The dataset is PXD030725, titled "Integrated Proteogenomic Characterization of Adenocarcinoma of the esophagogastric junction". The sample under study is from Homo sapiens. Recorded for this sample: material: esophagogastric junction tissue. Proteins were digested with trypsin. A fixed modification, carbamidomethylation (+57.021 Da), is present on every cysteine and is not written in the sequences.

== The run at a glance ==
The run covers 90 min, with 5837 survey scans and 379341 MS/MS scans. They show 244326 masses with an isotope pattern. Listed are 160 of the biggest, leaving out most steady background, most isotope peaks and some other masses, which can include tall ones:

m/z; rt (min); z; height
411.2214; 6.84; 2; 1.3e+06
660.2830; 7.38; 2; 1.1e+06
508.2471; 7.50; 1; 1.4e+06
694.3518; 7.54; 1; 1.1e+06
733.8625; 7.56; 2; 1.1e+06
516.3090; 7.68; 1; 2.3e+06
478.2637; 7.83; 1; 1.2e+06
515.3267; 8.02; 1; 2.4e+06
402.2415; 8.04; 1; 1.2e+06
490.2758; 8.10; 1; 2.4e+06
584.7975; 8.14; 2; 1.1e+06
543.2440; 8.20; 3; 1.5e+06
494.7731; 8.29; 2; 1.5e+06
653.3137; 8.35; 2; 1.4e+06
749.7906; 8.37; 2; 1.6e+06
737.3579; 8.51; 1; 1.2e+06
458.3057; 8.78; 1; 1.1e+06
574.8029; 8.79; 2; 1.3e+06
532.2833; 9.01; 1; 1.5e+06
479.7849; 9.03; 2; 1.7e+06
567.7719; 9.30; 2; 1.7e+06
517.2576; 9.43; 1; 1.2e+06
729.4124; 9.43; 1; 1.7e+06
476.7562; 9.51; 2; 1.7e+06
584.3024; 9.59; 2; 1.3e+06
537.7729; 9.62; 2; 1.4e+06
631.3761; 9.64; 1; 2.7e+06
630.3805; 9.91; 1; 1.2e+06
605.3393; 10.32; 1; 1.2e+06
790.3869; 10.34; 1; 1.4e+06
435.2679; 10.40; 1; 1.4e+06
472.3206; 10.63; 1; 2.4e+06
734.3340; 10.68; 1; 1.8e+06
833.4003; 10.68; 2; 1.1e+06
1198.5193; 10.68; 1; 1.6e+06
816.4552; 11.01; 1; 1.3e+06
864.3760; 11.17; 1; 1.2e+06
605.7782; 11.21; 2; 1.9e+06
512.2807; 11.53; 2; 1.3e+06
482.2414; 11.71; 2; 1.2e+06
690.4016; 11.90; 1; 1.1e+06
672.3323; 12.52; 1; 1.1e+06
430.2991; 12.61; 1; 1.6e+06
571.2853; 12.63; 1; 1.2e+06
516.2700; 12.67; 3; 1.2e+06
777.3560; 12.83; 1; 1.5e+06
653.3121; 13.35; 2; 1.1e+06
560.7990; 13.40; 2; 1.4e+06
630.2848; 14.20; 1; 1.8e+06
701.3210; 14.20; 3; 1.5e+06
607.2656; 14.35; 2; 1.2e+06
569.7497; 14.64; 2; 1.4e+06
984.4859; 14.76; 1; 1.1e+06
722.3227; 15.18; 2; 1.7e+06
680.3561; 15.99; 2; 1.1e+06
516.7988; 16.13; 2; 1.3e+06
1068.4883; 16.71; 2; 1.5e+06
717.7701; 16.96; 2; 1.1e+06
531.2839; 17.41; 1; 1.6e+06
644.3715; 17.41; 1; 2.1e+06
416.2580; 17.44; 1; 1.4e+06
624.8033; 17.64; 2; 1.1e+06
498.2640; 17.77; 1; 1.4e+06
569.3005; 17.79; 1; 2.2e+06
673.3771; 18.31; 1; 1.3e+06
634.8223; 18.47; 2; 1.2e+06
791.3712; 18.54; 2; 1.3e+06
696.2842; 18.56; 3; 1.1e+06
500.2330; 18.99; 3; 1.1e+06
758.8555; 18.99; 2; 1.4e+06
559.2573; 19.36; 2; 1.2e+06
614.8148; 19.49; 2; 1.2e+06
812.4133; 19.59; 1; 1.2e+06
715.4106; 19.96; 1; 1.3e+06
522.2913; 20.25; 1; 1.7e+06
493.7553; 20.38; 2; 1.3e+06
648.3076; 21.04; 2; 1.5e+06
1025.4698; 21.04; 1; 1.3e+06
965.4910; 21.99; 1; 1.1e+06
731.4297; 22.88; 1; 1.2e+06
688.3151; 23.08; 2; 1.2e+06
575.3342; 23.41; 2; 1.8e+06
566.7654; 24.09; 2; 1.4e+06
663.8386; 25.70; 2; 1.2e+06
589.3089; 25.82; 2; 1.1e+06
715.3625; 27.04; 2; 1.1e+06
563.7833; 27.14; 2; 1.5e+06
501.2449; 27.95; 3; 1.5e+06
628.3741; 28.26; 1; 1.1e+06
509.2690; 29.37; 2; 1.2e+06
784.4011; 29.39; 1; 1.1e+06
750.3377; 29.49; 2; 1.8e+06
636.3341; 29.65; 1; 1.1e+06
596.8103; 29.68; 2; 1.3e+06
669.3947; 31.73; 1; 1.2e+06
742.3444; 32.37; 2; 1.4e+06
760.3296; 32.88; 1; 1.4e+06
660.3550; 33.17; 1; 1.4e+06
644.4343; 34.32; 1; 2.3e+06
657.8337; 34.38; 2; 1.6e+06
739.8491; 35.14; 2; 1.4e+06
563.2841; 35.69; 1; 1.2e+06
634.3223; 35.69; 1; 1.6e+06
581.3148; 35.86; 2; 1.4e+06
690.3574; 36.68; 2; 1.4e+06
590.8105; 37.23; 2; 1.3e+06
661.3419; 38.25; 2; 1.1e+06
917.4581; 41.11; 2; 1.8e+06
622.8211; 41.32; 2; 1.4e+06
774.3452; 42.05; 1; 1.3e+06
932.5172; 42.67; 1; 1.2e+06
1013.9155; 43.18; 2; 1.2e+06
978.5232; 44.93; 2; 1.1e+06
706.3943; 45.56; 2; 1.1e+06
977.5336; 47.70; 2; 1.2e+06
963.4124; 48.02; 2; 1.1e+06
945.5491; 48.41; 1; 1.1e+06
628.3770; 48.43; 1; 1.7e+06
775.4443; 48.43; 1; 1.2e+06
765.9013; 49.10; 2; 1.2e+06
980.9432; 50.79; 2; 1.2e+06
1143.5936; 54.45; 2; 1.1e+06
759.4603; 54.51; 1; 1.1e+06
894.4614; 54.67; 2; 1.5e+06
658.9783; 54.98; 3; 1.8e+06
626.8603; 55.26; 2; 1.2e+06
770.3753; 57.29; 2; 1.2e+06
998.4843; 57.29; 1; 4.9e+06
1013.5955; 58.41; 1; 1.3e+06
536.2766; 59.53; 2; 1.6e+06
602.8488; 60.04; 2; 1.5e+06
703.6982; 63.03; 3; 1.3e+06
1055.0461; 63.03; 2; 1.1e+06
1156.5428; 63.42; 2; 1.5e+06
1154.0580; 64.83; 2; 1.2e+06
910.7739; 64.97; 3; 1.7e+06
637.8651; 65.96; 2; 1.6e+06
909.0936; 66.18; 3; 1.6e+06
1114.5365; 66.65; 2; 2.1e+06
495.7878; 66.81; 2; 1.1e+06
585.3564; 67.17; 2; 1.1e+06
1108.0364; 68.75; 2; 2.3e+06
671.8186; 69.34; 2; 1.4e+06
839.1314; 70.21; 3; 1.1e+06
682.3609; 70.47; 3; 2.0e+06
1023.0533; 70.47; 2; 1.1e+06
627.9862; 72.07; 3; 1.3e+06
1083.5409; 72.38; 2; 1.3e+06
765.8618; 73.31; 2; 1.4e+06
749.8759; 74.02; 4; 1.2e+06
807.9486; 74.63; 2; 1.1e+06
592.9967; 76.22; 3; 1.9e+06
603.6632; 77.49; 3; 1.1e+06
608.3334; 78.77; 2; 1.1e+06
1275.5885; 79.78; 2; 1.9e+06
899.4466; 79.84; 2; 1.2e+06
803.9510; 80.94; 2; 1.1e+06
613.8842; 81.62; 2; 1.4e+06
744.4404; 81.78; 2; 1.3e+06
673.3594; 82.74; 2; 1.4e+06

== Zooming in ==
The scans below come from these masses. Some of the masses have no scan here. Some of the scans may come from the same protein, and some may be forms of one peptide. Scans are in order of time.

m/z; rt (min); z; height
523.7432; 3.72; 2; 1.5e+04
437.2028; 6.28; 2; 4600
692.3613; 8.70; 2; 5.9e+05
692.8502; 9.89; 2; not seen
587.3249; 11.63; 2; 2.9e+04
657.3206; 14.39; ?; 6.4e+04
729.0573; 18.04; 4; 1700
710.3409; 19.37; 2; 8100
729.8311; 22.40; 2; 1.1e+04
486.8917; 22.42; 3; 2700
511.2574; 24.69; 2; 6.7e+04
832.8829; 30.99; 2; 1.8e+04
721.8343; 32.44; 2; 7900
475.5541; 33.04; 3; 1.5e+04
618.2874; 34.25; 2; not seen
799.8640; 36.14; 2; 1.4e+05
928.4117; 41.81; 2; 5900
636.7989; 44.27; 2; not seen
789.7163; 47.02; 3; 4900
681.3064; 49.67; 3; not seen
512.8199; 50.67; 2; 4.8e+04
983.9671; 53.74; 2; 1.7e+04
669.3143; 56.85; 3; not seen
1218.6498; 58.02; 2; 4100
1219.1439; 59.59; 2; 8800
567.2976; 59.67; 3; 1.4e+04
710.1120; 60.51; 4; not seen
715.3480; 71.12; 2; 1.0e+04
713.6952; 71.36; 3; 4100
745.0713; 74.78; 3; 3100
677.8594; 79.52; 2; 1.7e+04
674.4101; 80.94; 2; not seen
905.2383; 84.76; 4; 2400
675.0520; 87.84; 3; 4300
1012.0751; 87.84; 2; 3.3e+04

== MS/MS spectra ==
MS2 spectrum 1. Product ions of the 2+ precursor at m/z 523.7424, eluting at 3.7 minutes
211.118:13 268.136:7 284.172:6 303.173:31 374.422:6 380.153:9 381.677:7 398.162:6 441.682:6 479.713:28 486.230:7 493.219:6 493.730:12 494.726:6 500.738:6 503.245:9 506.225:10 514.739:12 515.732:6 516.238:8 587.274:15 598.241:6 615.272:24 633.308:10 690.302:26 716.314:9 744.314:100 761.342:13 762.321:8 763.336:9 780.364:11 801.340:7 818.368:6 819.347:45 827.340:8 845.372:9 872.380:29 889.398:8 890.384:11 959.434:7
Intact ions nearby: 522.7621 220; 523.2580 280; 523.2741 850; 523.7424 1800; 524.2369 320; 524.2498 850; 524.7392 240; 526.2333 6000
Fragment assignments:
211.118,b2-17
303.173,y2
479.713,y7-17^2
486.230,b4
514.739,precursor-18^2
587.274,a5
598.241,b5-17
615.272,b5
690.302,y5
716.314,a6
744.314,b6
801.340,y6-18
819.347,y6
872.380,b7
Best candidate: AREEEEQR
Probability correct: 99%
From: Nexilin (NEXN, Q0ZGT2)

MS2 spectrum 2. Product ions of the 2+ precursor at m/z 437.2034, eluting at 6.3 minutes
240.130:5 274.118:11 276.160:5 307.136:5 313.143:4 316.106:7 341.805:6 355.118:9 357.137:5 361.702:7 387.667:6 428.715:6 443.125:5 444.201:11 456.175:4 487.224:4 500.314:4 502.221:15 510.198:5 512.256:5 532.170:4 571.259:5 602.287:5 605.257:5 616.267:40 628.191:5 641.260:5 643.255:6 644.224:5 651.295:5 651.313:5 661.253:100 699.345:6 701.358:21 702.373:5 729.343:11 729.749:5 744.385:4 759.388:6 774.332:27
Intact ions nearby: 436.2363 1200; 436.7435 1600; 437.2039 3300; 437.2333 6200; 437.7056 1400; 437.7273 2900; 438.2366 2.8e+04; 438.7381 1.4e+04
Fragment assignments:
355.118,CGH internal
387.667,y6^2
444.201,y3
644.224,y5-17
661.253,y5
774.332,y6
Best candidate: VICGHCK
Probability correct: 85%
From: Type 1 phosphatidylinositol 4,5-bisphosphate 4-phosphatase (PIP4P1, Q86T03)

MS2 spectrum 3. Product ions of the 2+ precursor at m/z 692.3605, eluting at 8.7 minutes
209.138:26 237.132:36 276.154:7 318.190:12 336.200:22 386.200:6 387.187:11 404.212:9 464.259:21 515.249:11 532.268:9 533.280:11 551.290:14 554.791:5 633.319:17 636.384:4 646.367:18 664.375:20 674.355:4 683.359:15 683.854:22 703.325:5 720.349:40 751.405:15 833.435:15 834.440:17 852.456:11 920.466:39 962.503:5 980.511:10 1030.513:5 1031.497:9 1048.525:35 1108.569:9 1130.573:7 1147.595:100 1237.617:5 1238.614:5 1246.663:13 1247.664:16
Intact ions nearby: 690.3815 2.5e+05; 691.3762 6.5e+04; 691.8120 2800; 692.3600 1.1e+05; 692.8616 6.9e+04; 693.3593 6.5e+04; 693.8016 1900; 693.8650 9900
Fragment assignments:
209.138,a2
237.132,b2
276.154,y2
318.190,b3-18
336.200,b3
386.200,y3-18
387.187,y3-17
404.212,y3
464.259,b4
515.249,y4-17
532.268,y4
533.280,b5-18
551.290,b5
554.791,b10^2
633.319,y5
636.384,a6
646.367,b6-18
664.375,b6
683.359,precursor-18^2
683.854,precursor-17^2
703.325,y6-17
720.349,y6
751.405,b7
833.435,y7
834.440,b8-18
852.456,b8
920.466,y8
962.503,b9-18
980.511,b9
1030.513,y9-18
1031.497,y9-17
1048.525,y9
1108.569,b10
1130.573,y10-17
1147.595,y10
1237.617,b11
1238.614,b11+i
1246.663,y11
1247.664,y11+i
Best candidate: HVVQSISTQQEK
Probability correct: 99%
From: ATP synthase peripheral stalk subunit b, mitochondrial (ATP5PB, P24539)

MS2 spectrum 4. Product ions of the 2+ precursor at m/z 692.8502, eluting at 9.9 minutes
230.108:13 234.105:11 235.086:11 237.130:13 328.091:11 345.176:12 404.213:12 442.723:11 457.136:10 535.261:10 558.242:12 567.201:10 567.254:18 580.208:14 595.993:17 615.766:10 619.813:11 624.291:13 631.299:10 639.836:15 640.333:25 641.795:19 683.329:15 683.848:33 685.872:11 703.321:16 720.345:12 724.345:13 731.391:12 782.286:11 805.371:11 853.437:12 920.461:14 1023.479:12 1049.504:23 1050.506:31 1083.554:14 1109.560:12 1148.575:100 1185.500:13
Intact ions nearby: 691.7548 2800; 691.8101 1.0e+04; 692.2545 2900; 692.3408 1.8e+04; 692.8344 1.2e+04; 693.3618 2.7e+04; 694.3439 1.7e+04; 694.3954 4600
Against scan 3, the neutral mass is about 0.98 Da heavier. The peaks in common include that scan's b2, y3, y6 and y8. Moved by the same mass: scan 3's b8 to 853.437, b10 to 1109.560, y9 to 1049.504, y10 to 1148.575.
Fragment assignments:
237.130,b2
404.213,y3
683.848,precursor-18^2
703.321,y6-17
720.345,y6
853.437,b8
920.461,y8
1049.504,y9
1109.560,b10
1148.575,y10
Best candidate: HVVQ[Deamidated]SISTQQEK
Probability correct: 99%
From: ATP synthase peripheral stalk subunit b, mitochondrial (ATP5PB, P24539)

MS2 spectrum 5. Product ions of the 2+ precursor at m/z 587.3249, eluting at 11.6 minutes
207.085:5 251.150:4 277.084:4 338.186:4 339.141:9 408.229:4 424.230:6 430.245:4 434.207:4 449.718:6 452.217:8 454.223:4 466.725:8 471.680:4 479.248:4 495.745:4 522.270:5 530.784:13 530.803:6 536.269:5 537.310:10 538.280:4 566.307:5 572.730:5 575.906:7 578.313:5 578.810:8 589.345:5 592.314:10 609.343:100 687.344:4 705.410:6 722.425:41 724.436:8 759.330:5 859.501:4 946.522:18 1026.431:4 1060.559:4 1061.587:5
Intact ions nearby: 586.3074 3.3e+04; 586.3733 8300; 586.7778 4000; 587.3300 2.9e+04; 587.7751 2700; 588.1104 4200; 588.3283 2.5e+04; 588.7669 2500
Fragment assignments:
251.150,HL internal
339.141,NSH internal
408.229,y3-17
424.230,a4
430.245,y7^2
434.207,b4-18
452.217,b4
522.270,y9-17^2
530.784,y9^2
578.313,precursor-18^2
578.810,precursor-17^2
592.314,y5-17
609.343,y5
705.410,y6-17
722.425,y6
946.522,y8
1060.559,y9
Best candidate: INSHLPSHIR
Probability correct: 95%
From: Pseudouridylate synthase 1 homolog (PUS1, Q9Y606)

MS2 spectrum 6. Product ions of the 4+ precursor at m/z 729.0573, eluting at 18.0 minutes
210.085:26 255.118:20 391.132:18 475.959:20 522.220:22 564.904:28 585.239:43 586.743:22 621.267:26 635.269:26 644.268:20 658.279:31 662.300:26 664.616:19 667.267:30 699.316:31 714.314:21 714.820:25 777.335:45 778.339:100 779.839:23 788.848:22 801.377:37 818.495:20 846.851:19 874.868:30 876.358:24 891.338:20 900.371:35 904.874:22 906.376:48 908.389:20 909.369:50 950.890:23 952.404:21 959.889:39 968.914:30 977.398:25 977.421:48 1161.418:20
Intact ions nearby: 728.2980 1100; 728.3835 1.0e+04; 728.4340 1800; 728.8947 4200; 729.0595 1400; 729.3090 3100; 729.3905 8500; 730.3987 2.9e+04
Fragment assignments:
391.132,MN[Deamidated]GS internal
658.279,b11-17^2
662.300,y5
714.314,b12-18^2
714.820,b12-17^2
777.335,y6
779.839,b13-18^2
788.848,b13^2
801.377,b6
874.868,b15^2
906.376,y7
909.369,b16-18^2
959.889,b17-18^2
968.914,b17^2
977.421,y8
Best candidate: KREEEEEEEGSIMN[Deamidated]GSTAEDEEQTR
Probability correct: 40%
From: Nexilin (NEXN, Q0ZGT2), if the peptide is right

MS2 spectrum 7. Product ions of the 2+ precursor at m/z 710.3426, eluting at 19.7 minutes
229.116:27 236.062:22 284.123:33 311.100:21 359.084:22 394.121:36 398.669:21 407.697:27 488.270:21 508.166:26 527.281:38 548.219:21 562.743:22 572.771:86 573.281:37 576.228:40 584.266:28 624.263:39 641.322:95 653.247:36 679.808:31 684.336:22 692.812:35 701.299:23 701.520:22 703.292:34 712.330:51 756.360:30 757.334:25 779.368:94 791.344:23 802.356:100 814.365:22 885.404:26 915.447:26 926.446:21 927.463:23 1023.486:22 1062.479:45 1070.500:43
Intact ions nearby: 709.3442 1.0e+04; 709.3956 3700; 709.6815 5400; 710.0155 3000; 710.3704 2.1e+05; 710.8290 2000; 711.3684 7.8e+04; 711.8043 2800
Fragment assignments:
284.123,PGE internal
641.322,y6
756.360,y7
779.368,b7
915.447,b9-18
926.446,y9
1062.479,b10
Best candidate: DHLQGLDPGEPNK
Probability correct: 90%
From: G patch domain-containing protein 8 (GPATCH8, Q9UKJ3)

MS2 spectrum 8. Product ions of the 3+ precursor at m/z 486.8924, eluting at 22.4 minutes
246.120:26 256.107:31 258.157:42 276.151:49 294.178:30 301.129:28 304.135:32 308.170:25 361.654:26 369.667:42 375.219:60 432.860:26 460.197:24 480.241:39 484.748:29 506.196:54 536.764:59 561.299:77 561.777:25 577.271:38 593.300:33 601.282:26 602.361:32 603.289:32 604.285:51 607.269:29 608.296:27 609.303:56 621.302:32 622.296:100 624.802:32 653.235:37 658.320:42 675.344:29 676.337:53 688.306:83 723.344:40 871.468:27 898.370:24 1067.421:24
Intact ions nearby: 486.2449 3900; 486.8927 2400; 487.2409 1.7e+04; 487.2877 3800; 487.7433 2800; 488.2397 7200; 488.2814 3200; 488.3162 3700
Fragment assignments:
276.151,y2
375.219,y3
506.196,b4-18
536.764,y8^2
561.299,y4
601.282,y9^2
653.235,b5-18
658.320,y5-17
675.344,y5
898.370,b7
1067.421,b8-17
Best candidate: EQEHM[Oxidation]INWVEK
Probability correct: 99%
From: ATP synthase peripheral stalk subunit b, mitochondrial (ATP5PB, P24539)

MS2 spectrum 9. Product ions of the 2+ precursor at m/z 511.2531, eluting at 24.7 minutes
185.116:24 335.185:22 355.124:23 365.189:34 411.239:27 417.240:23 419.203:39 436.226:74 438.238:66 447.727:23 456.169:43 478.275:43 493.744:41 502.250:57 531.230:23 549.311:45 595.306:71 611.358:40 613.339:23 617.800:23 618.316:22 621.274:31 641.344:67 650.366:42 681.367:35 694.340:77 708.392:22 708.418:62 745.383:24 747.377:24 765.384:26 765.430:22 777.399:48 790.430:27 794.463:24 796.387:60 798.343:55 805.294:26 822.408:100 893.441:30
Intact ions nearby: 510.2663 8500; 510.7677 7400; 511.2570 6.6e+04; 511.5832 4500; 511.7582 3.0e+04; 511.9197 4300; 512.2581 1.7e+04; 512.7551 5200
Fragment assignments:
355.124,b4-17
419.203,y3-17
436.226,y3
456.169,b5-17
502.250,precursor-18^2
549.311,y4
650.366,y5
747.377,y6-18
765.384,y6
822.408,y7
893.441,y8
Best candidate: QAGDTIFNR
Probability correct: 99%
From: Beta-1,4-galactosyltransferase 1 (B4GALT1, P15291)

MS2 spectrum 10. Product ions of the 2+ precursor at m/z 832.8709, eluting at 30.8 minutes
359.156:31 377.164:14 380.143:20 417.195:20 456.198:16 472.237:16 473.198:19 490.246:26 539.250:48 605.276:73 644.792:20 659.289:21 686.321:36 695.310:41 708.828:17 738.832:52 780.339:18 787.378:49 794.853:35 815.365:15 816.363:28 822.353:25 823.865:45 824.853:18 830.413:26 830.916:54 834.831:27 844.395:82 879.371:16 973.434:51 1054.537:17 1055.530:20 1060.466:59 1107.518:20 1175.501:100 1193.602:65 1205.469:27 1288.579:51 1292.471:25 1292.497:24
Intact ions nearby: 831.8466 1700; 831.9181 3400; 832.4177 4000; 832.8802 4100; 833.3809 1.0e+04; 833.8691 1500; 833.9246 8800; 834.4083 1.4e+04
Fragment assignments:
359.156,b4-18
377.164,b4
417.195,STLD internal
472.237,b5-18
490.246,b5
539.250,y4
605.276,b6
644.792,y11^2
686.321,y5
695.310,y12^2
738.832,y13^2
787.378,y6
823.865,precursor-18^2
844.395,y7
973.434,y8
1060.466,y9
1175.501,y10
1288.579,y11
Best candidate: TSSTLDSEGTFNSYR
Probability correct: 99%
From: TBC1 domain family member 5 (TBC1D5, Q92609)

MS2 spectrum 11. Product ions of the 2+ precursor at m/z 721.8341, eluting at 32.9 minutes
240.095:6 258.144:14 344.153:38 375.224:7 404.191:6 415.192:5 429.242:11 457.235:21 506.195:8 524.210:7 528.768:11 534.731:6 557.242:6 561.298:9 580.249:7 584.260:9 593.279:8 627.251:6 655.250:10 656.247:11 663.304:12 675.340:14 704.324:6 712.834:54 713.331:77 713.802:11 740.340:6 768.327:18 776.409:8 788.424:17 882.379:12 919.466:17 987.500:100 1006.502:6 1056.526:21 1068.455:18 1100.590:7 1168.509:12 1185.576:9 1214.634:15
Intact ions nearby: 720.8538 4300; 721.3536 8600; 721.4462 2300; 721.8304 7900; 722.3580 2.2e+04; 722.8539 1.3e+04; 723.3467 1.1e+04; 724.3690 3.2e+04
Compared with scan 8, this peptide measures about 16.00 Da lighter. The peaks in common include that scan's y3, y4 and y5. Moved by the same mass, divided by the ion's charge: that scan's b7 to 882.379, y8^2 to 528.768, y9^2 to 593.279.
Fragment assignments:
240.095,b2-18
258.144,y2-18
375.224,y3
506.195,b4-18
524.210,b4
528.768,y8^2
534.731,b8^2
561.298,y4
584.260,b9^2
593.279,y9^2
627.251,a5
655.250,b5
675.340,y5
712.834,precursor-18^2
713.331,precursor-17^2
740.340,a6
768.327,b6
788.424,y6
882.379,b7
919.466,y7
1056.526,y8
1068.455,b8
1185.576,y9
Best candidate: EQEHMINWVEK
Probability correct: 99%
From: ATP synthase peripheral stalk subunit b, mitochondrial (ATP5PB, P24539)

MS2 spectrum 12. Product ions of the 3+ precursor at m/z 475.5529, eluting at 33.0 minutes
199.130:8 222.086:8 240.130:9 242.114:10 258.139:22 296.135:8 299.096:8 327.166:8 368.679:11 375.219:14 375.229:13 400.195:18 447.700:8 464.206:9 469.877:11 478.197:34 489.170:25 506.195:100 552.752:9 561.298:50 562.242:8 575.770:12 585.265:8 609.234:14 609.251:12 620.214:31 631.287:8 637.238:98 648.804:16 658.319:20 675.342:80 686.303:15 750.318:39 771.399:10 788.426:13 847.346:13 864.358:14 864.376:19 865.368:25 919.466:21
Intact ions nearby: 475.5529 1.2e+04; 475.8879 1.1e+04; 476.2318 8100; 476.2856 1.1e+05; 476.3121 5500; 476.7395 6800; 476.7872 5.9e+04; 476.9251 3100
Against scan 11, this peptide measures about 18.02 Da lighter. The peaks in common include that scan's y3, y4, y5, y6 and y7. Shifted by that mass: scan 11's b4 to 506.195, b5 to 637.238, b6 to 750.318, b7 to 864.376.
Fragment assignments:
222.086,b2-18
258.139,y2-18
375.219,y3
400.195,NWV internal
469.877,precursor-17^3
489.170,b4-17
506.195,b4
561.298,y4
620.214,b5-17
637.238,b5
648.804,y10-17^2
658.319,y5-17
675.342,y5
750.318,b6
771.399,y6-17
788.426,y6
847.346,b7-17
864.376,b7
919.466,y7
Best candidate: [Glu->pyro-Glu]-EQEHMINWVEK
Probability correct: 70%
From: ATP synthase peripheral stalk subunit b, mitochondrial (ATP5PB, P24539), if the peptide is right

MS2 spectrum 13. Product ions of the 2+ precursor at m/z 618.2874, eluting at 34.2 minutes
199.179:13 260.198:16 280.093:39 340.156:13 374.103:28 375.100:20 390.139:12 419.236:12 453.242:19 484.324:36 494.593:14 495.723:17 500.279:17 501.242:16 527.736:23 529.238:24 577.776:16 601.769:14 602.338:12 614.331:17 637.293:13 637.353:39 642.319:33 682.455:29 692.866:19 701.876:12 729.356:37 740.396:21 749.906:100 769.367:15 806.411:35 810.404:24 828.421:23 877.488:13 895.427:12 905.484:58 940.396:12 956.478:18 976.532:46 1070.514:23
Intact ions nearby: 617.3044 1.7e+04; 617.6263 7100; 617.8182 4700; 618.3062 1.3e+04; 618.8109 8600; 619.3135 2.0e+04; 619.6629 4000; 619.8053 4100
Fragment assignments:
280.093,y2
390.139,y3-18
495.723,y8-17^2
501.242,a4
529.238,b4
642.319,b5
729.356,b6
810.404,b7-18
828.421,b7
956.478,b8
1070.514,b9
Best candidate: LDYHISVQNM[Oxidation]
Probability correct: 99%
From: ATP synthase peripheral stalk subunit b, mitochondrial (ATP5PB, P24539)

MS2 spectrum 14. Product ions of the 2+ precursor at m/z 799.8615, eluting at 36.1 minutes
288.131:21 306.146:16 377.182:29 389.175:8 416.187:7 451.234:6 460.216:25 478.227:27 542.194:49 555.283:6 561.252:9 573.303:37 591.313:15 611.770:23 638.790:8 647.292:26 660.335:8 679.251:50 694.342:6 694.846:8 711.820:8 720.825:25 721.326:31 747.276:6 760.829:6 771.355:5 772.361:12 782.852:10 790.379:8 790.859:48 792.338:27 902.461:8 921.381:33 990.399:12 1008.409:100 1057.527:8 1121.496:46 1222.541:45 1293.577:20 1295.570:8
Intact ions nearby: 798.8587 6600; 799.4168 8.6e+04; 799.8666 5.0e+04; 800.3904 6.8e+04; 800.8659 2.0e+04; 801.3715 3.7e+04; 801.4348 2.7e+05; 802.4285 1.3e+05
Fragment assignments: none made
Best candidate: no peptide assigned

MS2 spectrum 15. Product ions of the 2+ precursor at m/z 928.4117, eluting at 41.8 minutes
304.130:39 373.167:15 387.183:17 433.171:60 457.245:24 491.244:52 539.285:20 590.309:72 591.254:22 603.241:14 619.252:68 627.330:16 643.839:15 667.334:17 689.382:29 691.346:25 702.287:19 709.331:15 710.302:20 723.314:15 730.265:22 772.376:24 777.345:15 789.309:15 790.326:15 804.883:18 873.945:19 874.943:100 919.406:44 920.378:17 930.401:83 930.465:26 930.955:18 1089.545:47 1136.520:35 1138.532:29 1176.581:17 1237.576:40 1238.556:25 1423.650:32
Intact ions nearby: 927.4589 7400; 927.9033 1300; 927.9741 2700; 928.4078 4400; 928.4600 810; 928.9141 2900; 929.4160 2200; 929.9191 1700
Fragment assignments:
304.130,b3
387.183,y3-17
433.171,b4
491.244,y4
590.309,y5
591.254,a5
619.252,b5
689.382,y6
702.287,b6-18
789.309,b7-18
919.406,precursor-18^2
1136.520,y10
1237.576,y11
1423.650,y12
Best candidate: M[Oxidation]GVEWTSCAEVVSQEK
Probability correct: 90%
From: Complement C2 (C2, P06681)

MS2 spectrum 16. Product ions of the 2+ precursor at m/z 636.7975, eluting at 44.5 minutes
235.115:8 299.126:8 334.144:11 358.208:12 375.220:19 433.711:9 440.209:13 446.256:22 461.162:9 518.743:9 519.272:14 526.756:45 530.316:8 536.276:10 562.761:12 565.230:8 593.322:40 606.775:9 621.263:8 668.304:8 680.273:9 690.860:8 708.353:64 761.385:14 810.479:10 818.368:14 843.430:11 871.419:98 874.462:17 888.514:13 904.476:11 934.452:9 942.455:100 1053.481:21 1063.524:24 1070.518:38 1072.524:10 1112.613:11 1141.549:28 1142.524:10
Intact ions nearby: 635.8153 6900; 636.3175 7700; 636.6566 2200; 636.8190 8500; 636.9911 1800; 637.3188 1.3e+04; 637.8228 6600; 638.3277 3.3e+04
Fragment assignments:
375.220,y3
446.256,y4
526.756,y9-18^2
562.761,y10-17^2
593.322,y5
680.273,b6
708.353,y6
871.419,y7
942.455,y8
1053.481,y9-17
1070.518,y9
1141.549,y10
Best candidate: MAQAYDFALDK
Probability correct: 99%
From: Cleavage stimulation factor subunit 3 (CSTF3, Q12996)

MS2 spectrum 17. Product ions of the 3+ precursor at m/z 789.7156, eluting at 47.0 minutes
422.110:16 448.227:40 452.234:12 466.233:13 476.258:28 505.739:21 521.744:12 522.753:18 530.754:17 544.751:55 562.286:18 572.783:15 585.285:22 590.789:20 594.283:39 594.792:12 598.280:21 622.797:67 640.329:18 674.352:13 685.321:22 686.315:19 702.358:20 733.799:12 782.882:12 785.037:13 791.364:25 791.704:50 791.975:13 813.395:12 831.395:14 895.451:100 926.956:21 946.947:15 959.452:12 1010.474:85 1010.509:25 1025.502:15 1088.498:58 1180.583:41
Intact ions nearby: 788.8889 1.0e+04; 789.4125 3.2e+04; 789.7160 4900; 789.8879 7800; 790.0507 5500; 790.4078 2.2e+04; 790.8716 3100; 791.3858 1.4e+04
Fragment assignments:
448.227,y8^2
476.258,b4
505.739,y9^2
544.751,b9^2
562.286,y10^2
585.285,b10-18^2
590.789,y11^2
594.283,b10^2
598.280,y5
622.797,b11^2
640.329,y12^2
685.321,y6
702.358,b6
813.395,b7-18
831.395,b7
895.451,y8
959.452,b8
1010.474,y9
1088.498,b9
1180.583,y11
Best candidate: HPLQPEEQEVGIDPLSSYSNK
Probability correct: 99%
From: TBC1 domain family member 5 (TBC1D5, Q92609)

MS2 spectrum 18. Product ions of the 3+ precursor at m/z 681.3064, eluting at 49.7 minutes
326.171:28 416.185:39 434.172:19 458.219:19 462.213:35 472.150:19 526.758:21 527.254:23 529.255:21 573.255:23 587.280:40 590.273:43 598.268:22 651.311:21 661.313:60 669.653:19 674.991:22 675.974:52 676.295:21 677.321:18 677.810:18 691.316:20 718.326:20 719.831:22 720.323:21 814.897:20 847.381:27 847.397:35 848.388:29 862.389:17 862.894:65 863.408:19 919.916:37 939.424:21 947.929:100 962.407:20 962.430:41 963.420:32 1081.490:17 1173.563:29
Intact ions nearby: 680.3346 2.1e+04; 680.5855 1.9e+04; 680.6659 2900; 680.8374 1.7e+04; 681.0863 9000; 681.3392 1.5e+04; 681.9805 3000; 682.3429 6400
Fragment assignments:
326.171,PLD internal
434.172,b4
462.213,y4
529.255,y9-18^2
573.255,y5-17
590.273,y5
598.268,b11^2
651.311,y11^2
661.313,y6
691.316,b12^2
718.326,b13-17^2
719.831,y12^2
847.397,y7
862.389,y15^2
919.916,b16^2
939.424,b17-18^2
947.929,y17^2
962.430,y8
Best candidate: FGNDGLHEPLDWAQEEGK
Probability correct: 99%
From: Pseudouridylate synthase 1 homolog (PUS1, Q9Y606)

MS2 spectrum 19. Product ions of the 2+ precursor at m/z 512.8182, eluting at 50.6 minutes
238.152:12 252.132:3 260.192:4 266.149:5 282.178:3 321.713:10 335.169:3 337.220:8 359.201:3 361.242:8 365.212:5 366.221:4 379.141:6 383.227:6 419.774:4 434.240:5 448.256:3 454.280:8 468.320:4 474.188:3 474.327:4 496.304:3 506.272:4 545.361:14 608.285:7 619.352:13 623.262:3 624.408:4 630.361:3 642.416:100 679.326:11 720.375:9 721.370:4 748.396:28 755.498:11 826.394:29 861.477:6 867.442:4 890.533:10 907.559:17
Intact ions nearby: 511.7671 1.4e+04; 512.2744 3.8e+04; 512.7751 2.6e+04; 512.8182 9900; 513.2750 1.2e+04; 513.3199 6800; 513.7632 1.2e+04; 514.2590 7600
Fragment assignments: none made
Best candidate: unidentified
Some peaks fit a peptide that may have been co-isolated: YIEIFPSR, 2+, precursor 512.77. Ions: y3 359.201, y4 506.272, y5 619.352, y6 748.396, y7 861.477

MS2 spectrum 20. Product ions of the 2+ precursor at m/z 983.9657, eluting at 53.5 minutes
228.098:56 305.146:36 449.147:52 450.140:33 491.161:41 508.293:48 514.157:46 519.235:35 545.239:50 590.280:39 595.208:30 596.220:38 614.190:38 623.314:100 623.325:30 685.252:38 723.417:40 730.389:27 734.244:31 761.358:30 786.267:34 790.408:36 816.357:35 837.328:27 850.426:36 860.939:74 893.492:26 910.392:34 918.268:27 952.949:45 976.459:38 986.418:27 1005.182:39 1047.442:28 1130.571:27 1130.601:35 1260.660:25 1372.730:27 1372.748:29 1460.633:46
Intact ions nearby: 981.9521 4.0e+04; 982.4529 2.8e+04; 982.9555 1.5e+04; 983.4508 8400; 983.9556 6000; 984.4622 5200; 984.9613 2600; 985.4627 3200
Fragment assignments:
508.293,y4
595.208,b5
623.314,y5
837.328,b7
1130.601,y10
1372.730,y12
Best candidate: SCAEFIETHGIVDGIYR
Probability correct: 90%
From: Rho GTPase-activating protein 31 (ARHGAP31, Q2M1Z3)

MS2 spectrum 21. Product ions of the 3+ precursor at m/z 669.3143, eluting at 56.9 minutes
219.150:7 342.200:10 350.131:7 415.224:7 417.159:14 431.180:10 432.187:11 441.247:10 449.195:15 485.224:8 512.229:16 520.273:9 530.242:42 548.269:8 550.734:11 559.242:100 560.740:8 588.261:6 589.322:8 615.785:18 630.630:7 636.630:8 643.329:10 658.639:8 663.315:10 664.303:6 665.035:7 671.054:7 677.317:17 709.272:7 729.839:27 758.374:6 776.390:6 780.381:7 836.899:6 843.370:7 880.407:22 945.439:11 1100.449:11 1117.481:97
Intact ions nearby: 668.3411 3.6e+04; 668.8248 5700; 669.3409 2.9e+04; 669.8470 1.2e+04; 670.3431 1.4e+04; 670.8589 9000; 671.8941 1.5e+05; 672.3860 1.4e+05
Fragment assignments:
219.150,a2
342.200,DLI internal
350.131,FSD internal
417.159,SDVD internal
449.195,b4
520.273,a5
548.269,b5
550.734,y9-17^2
559.242,y9^2
615.785,y10^2
663.315,precursor-18^3
709.272,PMNDHN internal
729.839,y12^2
758.374,b7-18
776.390,b7
836.899,y14^2
880.407,y15^2
945.439,y16-17^2
1100.449,y9-17
1117.481,y9
Best candidate: VFSDVDLIPMNDHNAYR
Probability correct: 90%
From: Beta-1,4-galactosyltransferase 1 (B4GALT1, P15291)

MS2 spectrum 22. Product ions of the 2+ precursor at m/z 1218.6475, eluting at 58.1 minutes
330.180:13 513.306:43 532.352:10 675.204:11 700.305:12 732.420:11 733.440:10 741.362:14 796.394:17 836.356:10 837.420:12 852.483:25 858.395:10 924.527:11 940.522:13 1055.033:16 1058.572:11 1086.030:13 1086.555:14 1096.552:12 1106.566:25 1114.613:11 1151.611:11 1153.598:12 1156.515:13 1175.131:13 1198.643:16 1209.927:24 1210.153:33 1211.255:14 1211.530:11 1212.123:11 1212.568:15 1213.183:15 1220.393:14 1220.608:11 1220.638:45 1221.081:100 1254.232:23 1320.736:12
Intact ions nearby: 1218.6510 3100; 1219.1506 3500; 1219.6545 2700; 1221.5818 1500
Fragment assignments:
513.306,b6
732.420,y7
852.483,b9
1055.033,y22^2
1096.552,y23-18^2
1114.613,y11
1151.611,b12
1153.598,y24-17^2
1210.153,precursor-17^2
Best candidate: IITGGAPELAVEGNGPVESNAVLTK
Probability correct: 90%
From: Cleavage stimulation factor subunit 3 (CSTF3, Q12996)

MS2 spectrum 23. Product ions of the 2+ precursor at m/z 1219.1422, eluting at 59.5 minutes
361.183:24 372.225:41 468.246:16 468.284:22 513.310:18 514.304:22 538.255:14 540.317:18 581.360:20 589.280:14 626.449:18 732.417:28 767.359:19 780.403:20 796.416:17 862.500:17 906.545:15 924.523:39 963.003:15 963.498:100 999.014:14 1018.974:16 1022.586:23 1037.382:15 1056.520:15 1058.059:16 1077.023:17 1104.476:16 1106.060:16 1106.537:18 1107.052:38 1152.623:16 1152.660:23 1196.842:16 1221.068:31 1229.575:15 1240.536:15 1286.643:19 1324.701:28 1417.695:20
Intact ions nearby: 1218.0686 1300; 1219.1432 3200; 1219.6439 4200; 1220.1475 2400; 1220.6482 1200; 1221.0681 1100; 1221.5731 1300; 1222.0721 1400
Fragment assignments:
513.310,b6
732.417,y7
963.003,y19^2
1022.586,b11
1106.060,y23^2
1286.643,y13
Best candidate: IITGGAPELAVEGN[Deamidated]GPVESNAVLTK
Probability correct: 45%
From: Cleavage stimulation factor subunit 3 (CSTF3, Q12996), if the peptide is right

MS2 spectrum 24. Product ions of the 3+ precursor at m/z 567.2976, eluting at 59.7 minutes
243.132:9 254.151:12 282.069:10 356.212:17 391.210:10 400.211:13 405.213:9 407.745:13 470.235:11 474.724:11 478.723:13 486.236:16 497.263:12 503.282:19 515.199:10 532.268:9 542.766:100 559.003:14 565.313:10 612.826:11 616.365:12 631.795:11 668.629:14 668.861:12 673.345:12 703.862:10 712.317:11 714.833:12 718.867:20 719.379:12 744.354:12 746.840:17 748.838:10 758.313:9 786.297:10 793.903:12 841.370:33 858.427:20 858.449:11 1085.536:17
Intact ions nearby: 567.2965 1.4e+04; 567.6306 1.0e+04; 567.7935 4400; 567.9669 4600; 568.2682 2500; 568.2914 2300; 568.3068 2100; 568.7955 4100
Fragment assignments: none made
Best candidate: unknown

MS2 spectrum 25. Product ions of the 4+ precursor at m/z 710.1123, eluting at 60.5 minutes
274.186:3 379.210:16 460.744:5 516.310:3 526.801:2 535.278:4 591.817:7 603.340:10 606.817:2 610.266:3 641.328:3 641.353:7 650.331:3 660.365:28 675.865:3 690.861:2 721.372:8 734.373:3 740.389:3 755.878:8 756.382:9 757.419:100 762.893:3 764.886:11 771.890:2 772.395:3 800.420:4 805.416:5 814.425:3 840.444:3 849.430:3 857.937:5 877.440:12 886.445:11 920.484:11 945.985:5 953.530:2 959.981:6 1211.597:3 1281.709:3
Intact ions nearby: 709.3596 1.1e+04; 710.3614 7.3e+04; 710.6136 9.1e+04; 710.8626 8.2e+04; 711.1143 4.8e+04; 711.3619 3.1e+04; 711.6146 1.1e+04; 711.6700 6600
Fragment assignments:
535.278,y10^2
591.817,y11^2
675.865,y13^2
762.893,y15^2
840.444,b9
Best candidate: TAPTSTIAPGVVM[Oxidation]ASSPALPTQPAEEAAR
Probability correct: 60%
From: Cyclic AMP-responsive element-binding protein 1 (CREB1, P16220), if the peptide is right

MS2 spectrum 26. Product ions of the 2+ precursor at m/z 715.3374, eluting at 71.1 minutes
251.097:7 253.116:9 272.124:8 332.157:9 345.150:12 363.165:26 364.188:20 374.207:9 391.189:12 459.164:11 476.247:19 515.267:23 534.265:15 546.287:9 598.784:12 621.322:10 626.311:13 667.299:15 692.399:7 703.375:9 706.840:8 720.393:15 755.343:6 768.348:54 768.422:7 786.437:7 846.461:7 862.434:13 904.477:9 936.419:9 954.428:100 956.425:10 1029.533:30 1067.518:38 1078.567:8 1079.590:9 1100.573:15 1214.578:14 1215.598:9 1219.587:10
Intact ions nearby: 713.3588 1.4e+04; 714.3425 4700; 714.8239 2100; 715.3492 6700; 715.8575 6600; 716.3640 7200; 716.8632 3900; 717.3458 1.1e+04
Fragment assignments:
345.150,b3-18
363.165,b3
391.189,y3
476.247,b4
534.265,y8^2
598.784,y9-18^2
667.299,y5
768.348,y6
936.419,y7-18
954.428,y7
1067.518,y8
1214.578,y9
Best candidate: NTFLWTEFTDR
Probability correct: 99%
From: Type 1 phosphatidylinositol 4,5-bisphosphate 4-phosphatase (PIP4P1, Q86T03)

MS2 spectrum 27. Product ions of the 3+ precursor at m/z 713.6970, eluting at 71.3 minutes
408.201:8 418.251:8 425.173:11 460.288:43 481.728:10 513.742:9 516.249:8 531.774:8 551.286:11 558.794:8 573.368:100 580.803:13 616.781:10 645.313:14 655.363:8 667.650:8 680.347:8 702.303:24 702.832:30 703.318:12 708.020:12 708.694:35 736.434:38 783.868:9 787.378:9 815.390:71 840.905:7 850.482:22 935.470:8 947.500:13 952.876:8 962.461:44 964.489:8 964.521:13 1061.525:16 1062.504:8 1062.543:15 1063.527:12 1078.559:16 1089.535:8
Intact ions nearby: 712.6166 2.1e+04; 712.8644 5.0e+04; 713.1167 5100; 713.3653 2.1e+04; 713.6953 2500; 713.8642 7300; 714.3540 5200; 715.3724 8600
Fragment assignments:
408.201,b6^2
460.288,y4
481.728,b7^2
573.368,y5
580.803,y10-17^2
645.313,b10^2
702.303,b5
708.020,precursor-17^3
736.434,y6
783.868,b12^2
815.390,b6
850.482,y7
947.500,y8-17
962.461,b7
964.521,y8
1061.525,b8
1078.559,y9
Best candidate: KEWEELFVNNNYLATIR
Probability correct: 99%
From: TBC1 domain family member 5 (TBC1D5, Q92609)

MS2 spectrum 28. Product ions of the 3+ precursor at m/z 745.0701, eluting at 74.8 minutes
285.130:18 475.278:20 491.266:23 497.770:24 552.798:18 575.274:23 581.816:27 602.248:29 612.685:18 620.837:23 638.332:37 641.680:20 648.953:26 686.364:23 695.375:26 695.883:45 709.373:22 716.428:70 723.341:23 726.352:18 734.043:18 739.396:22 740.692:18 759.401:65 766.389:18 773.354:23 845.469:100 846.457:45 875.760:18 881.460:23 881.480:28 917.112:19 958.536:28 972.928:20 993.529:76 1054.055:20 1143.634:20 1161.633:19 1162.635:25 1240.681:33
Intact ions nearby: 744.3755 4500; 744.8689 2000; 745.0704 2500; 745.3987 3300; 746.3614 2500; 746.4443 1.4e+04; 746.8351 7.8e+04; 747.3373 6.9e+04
Fragment assignments:
620.837,y11^2
638.332,b12^2
686.364,b13-17^2
716.428,y6
739.396,precursor-17^3
759.401,b14^2
845.469,y7
993.529,b9
1143.634,y10
1161.633,b11
1162.635,b11+i
1240.681,y11
Best candidate: LTVLSHNDLPANLEILDISR
Probability correct: 90%
From: Toll-like receptor 5 (TLR5, O60602)

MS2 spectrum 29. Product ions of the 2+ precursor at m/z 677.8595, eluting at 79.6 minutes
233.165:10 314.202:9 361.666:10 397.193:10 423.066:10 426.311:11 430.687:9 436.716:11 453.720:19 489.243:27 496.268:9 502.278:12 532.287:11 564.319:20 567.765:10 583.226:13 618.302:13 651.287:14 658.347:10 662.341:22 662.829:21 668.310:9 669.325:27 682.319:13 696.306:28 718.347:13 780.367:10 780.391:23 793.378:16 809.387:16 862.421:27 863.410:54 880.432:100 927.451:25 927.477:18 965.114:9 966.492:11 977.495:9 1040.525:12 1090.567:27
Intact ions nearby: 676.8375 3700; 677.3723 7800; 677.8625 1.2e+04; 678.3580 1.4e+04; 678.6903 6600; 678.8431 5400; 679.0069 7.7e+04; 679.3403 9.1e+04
Fragment assignments:
489.243,b9^2
583.226,b5
668.310,a6
696.306,b6
809.387,b7
862.421,b8-18
863.410,b8-17
880.432,b8
977.495,b9
1090.567,b10
Best candidate: QGMHELLAPIVF
Probability correct: 99%
From: TBC1 domain family member 5 (TBC1D5, Q92609)

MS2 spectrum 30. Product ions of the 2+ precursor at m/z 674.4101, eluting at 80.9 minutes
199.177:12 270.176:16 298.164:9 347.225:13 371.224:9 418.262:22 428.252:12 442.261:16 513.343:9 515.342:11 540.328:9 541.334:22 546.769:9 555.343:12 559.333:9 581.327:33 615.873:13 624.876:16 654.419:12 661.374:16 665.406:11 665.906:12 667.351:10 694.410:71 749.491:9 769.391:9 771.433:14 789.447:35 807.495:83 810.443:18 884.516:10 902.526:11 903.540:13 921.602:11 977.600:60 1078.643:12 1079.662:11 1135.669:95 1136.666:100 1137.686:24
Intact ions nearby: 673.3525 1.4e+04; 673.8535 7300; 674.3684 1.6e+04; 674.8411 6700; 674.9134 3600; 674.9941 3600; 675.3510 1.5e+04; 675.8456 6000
Fragment assignments:
270.176,b3
347.225,y3
371.224,b4
418.262,y4
428.252,b5
541.334,b6
559.333,y11-18^2
581.327,y5
615.873,y12-18^2
624.876,y12^2
654.419,b7
665.406,precursor-18^2
665.906,precursor-17^2
694.410,y6
749.491,b8-18
807.495,y7
903.540,y8-17
977.600,y9
1078.643,y10
1135.669,y11
1136.666,y11+i
Best candidate: VLGTGLILYALSK
Probability correct: 99%
From: ATP synthase peripheral stalk subunit b, mitochondrial (ATP5PB, P24539)

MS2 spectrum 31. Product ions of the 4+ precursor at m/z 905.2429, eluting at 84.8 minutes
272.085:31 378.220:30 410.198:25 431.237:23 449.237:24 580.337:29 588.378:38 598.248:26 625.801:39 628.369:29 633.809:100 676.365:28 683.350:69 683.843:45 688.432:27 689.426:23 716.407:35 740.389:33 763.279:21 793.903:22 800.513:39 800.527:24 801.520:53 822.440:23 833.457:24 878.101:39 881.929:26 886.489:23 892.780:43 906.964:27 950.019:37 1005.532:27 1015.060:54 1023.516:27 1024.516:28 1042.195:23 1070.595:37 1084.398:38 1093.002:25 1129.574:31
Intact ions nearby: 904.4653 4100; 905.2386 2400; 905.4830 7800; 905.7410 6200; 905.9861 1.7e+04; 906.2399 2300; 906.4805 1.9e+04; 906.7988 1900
Fragment assignments:
588.378,y6
633.809,b11^2
676.365,y18^3
683.350,b12^2
800.527,y8
950.019,y17^2
1005.532,b9-18
1023.516,b9
1024.516,b9+i
1070.595,y19^2
Best candidate: VMDTHLVNIQDVILQENLEKEDQILVSLAGLK
Probability correct: 90%
From: TBC1 domain family member 5 (TBC1D5, Q92609)

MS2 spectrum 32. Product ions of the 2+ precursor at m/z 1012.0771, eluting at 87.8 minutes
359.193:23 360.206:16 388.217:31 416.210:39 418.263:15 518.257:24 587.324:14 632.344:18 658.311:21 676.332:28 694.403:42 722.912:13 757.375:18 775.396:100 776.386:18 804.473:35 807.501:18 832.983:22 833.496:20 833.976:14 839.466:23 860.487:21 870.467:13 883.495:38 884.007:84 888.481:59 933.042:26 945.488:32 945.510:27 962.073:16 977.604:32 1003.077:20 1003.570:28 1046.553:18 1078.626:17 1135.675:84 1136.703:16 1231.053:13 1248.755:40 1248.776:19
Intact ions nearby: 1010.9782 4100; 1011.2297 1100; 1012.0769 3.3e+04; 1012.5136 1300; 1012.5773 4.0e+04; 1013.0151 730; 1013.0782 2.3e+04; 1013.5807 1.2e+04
Compared with scan 30, the neutral mass is about 675.33 Da heavier. The peaks in common include scan 30's y4, y6, y7, y9 and y11. Shifted by that mass: that scan's b3 to 945.510 (b10 here), b4 to 1046.553 (b11 here).
Fragment assignments:
359.193,b4
388.217,a5
416.210,b5
418.263,y4
658.311,b7-18
676.332,b7
694.403,y6
757.375,b8-18
775.396,b8
804.473,y15^2
807.501,y7
832.983,y16^2
860.487,a9
870.467,b9-18
883.495,y17^2
888.481,b9
933.042,y18^2
945.510,b10
977.604,y9
1003.077,precursor-18^2
1003.570,precursor-17^2
1046.553,b11
1135.675,y11
1248.755,y12
Best candidate: TGVTGPYVLGTGLILYALSK
Probability correct: 99%
From: ATP synthase peripheral stalk subunit b, mitochondrial (ATP5PB, P24539)

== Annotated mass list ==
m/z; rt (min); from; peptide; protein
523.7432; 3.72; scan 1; AREEEEQR; NEXN
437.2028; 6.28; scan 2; VICGHCK; PIP4P1
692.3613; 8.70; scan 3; HVVQSISTQQEK; ATP5PB
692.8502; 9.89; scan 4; HVVQ[Deamidated]SISTQQEK; ATP5PB
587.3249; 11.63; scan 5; INSHLPSHIR; PUS1
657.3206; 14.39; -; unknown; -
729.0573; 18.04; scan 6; KREEEEEEEGSIMN[Deamidated]GSTAEDEEQTR (only a guess); NEXN, if the peptide is right
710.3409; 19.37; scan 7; DHLQGLDPGEPNK; GPATCH8
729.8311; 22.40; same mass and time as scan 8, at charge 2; EQEHM[Oxidation]INWVEK; ATP5PB
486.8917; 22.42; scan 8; EQEHM[Oxidation]INWVEK; ATP5PB
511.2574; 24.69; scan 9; QAGDTIFNR; B4GALT1
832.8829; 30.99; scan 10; TSSTLDSEGTFNSYR; TBC1D5
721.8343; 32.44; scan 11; EQEHMINWVEK; ATP5PB
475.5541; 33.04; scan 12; [Glu->pyro-Glu]-EQEHMINWVEK (uncertain); ATP5PB, if the peptide is right
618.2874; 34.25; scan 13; LDYHISVQNM[Oxidation]; ATP5PB
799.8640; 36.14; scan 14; unknown; -
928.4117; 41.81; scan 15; M[Oxidation]GVEWTSCAEVVSQEK; C2
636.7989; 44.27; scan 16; MAQAYDFALDK; CSTF3
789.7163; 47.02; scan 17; HPLQPEEQEVGIDPLSSYSNK; TBC1D5
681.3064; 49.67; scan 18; FGNDGLHEPLDWAQEEGK; PUS1
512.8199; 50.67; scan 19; unknown; -
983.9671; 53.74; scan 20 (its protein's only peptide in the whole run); SCAEFIETHGIVDGIYR; ARHGAP31 (rests on one peptide)
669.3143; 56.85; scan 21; VFSDVDLIPMNDHNAYR; B4GALT1
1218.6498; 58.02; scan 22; IITGGAPELAVEGNGPVESNAVLTK; CSTF3
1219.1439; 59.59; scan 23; IITGGAPELAVEGN[Deamidated]GPVESNAVLTK (only a guess); CSTF3, if the peptide is right
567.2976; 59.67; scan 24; unknown; -
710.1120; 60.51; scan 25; TAPTSTIAPGVVM[Oxidation]ASSPALPTQPAEEAAR (uncertain); CREB1, if the peptide is right
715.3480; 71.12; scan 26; NTFLWTEFTDR; PIP4P1
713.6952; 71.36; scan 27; KEWEELFVNNNYLATIR; TBC1D5
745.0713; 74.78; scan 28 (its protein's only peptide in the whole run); LTVLSHNDLPANLEILDISR; TLR5 (rests on one peptide)
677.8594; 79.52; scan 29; QGMHELLAPIVF; TBC1D5
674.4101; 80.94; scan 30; VLGTGLILYALSK; ATP5PB
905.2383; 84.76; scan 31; VMDTHLVNIQDVILQENLEKEDQILVSLAGLK; TBC1D5
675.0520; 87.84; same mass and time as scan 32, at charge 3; TGVTGPYVLGTGLILYALSK; ATP5PB
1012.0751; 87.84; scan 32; TGVTGPYVLGTGLILYALSK; ATP5PB

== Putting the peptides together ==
- Scans 2 and 26: 2 peptides of Type 1 phosphatidylinositol 4,5-bisphosphate 4-phosphatase (PIP4P1, Q86T03). These scans cover residues 172-189 of its 277 residues.
- Scans 3, 4, 8, 11, 13, 30 and 32: 5 peptides of ATP synthase peripheral stalk subunit b, mitochondrial (ATP5PB, P24539). These scans cover residues 71-90, 197-206 and 211-233 of its 256 residues. Scan 12 may belong here too.
- Scans 5 and 18: 2 peptides of Pseudouridylate synthase 1 homolog (PUS1, Q9Y606). These scans cover residues 170-179 and 347-364 of its 427 residues.
- Scans 9 and 21: 2 peptides of Beta-1,4-galactosyltransferase 1 (B4GALT1, P15291). These scans cover residues 216-224 and 245-261 of its 398 residues.
- Scans 10, 17, 27, 29 and 31: 5 peptides of TBC1 domain family member 5 (TBC1D5, Q92609). These scans cover residues 10-30, 42-73, 204-215 and 612-643 of its 795 residues.
- Scans 16 and 22: 2 peptides of Cleavage stimulation factor subunit 3 (CSTF3, Q12996). These scans cover residues 122-132 and 658-682 of its 717 residues. Scan 23 may belong here too.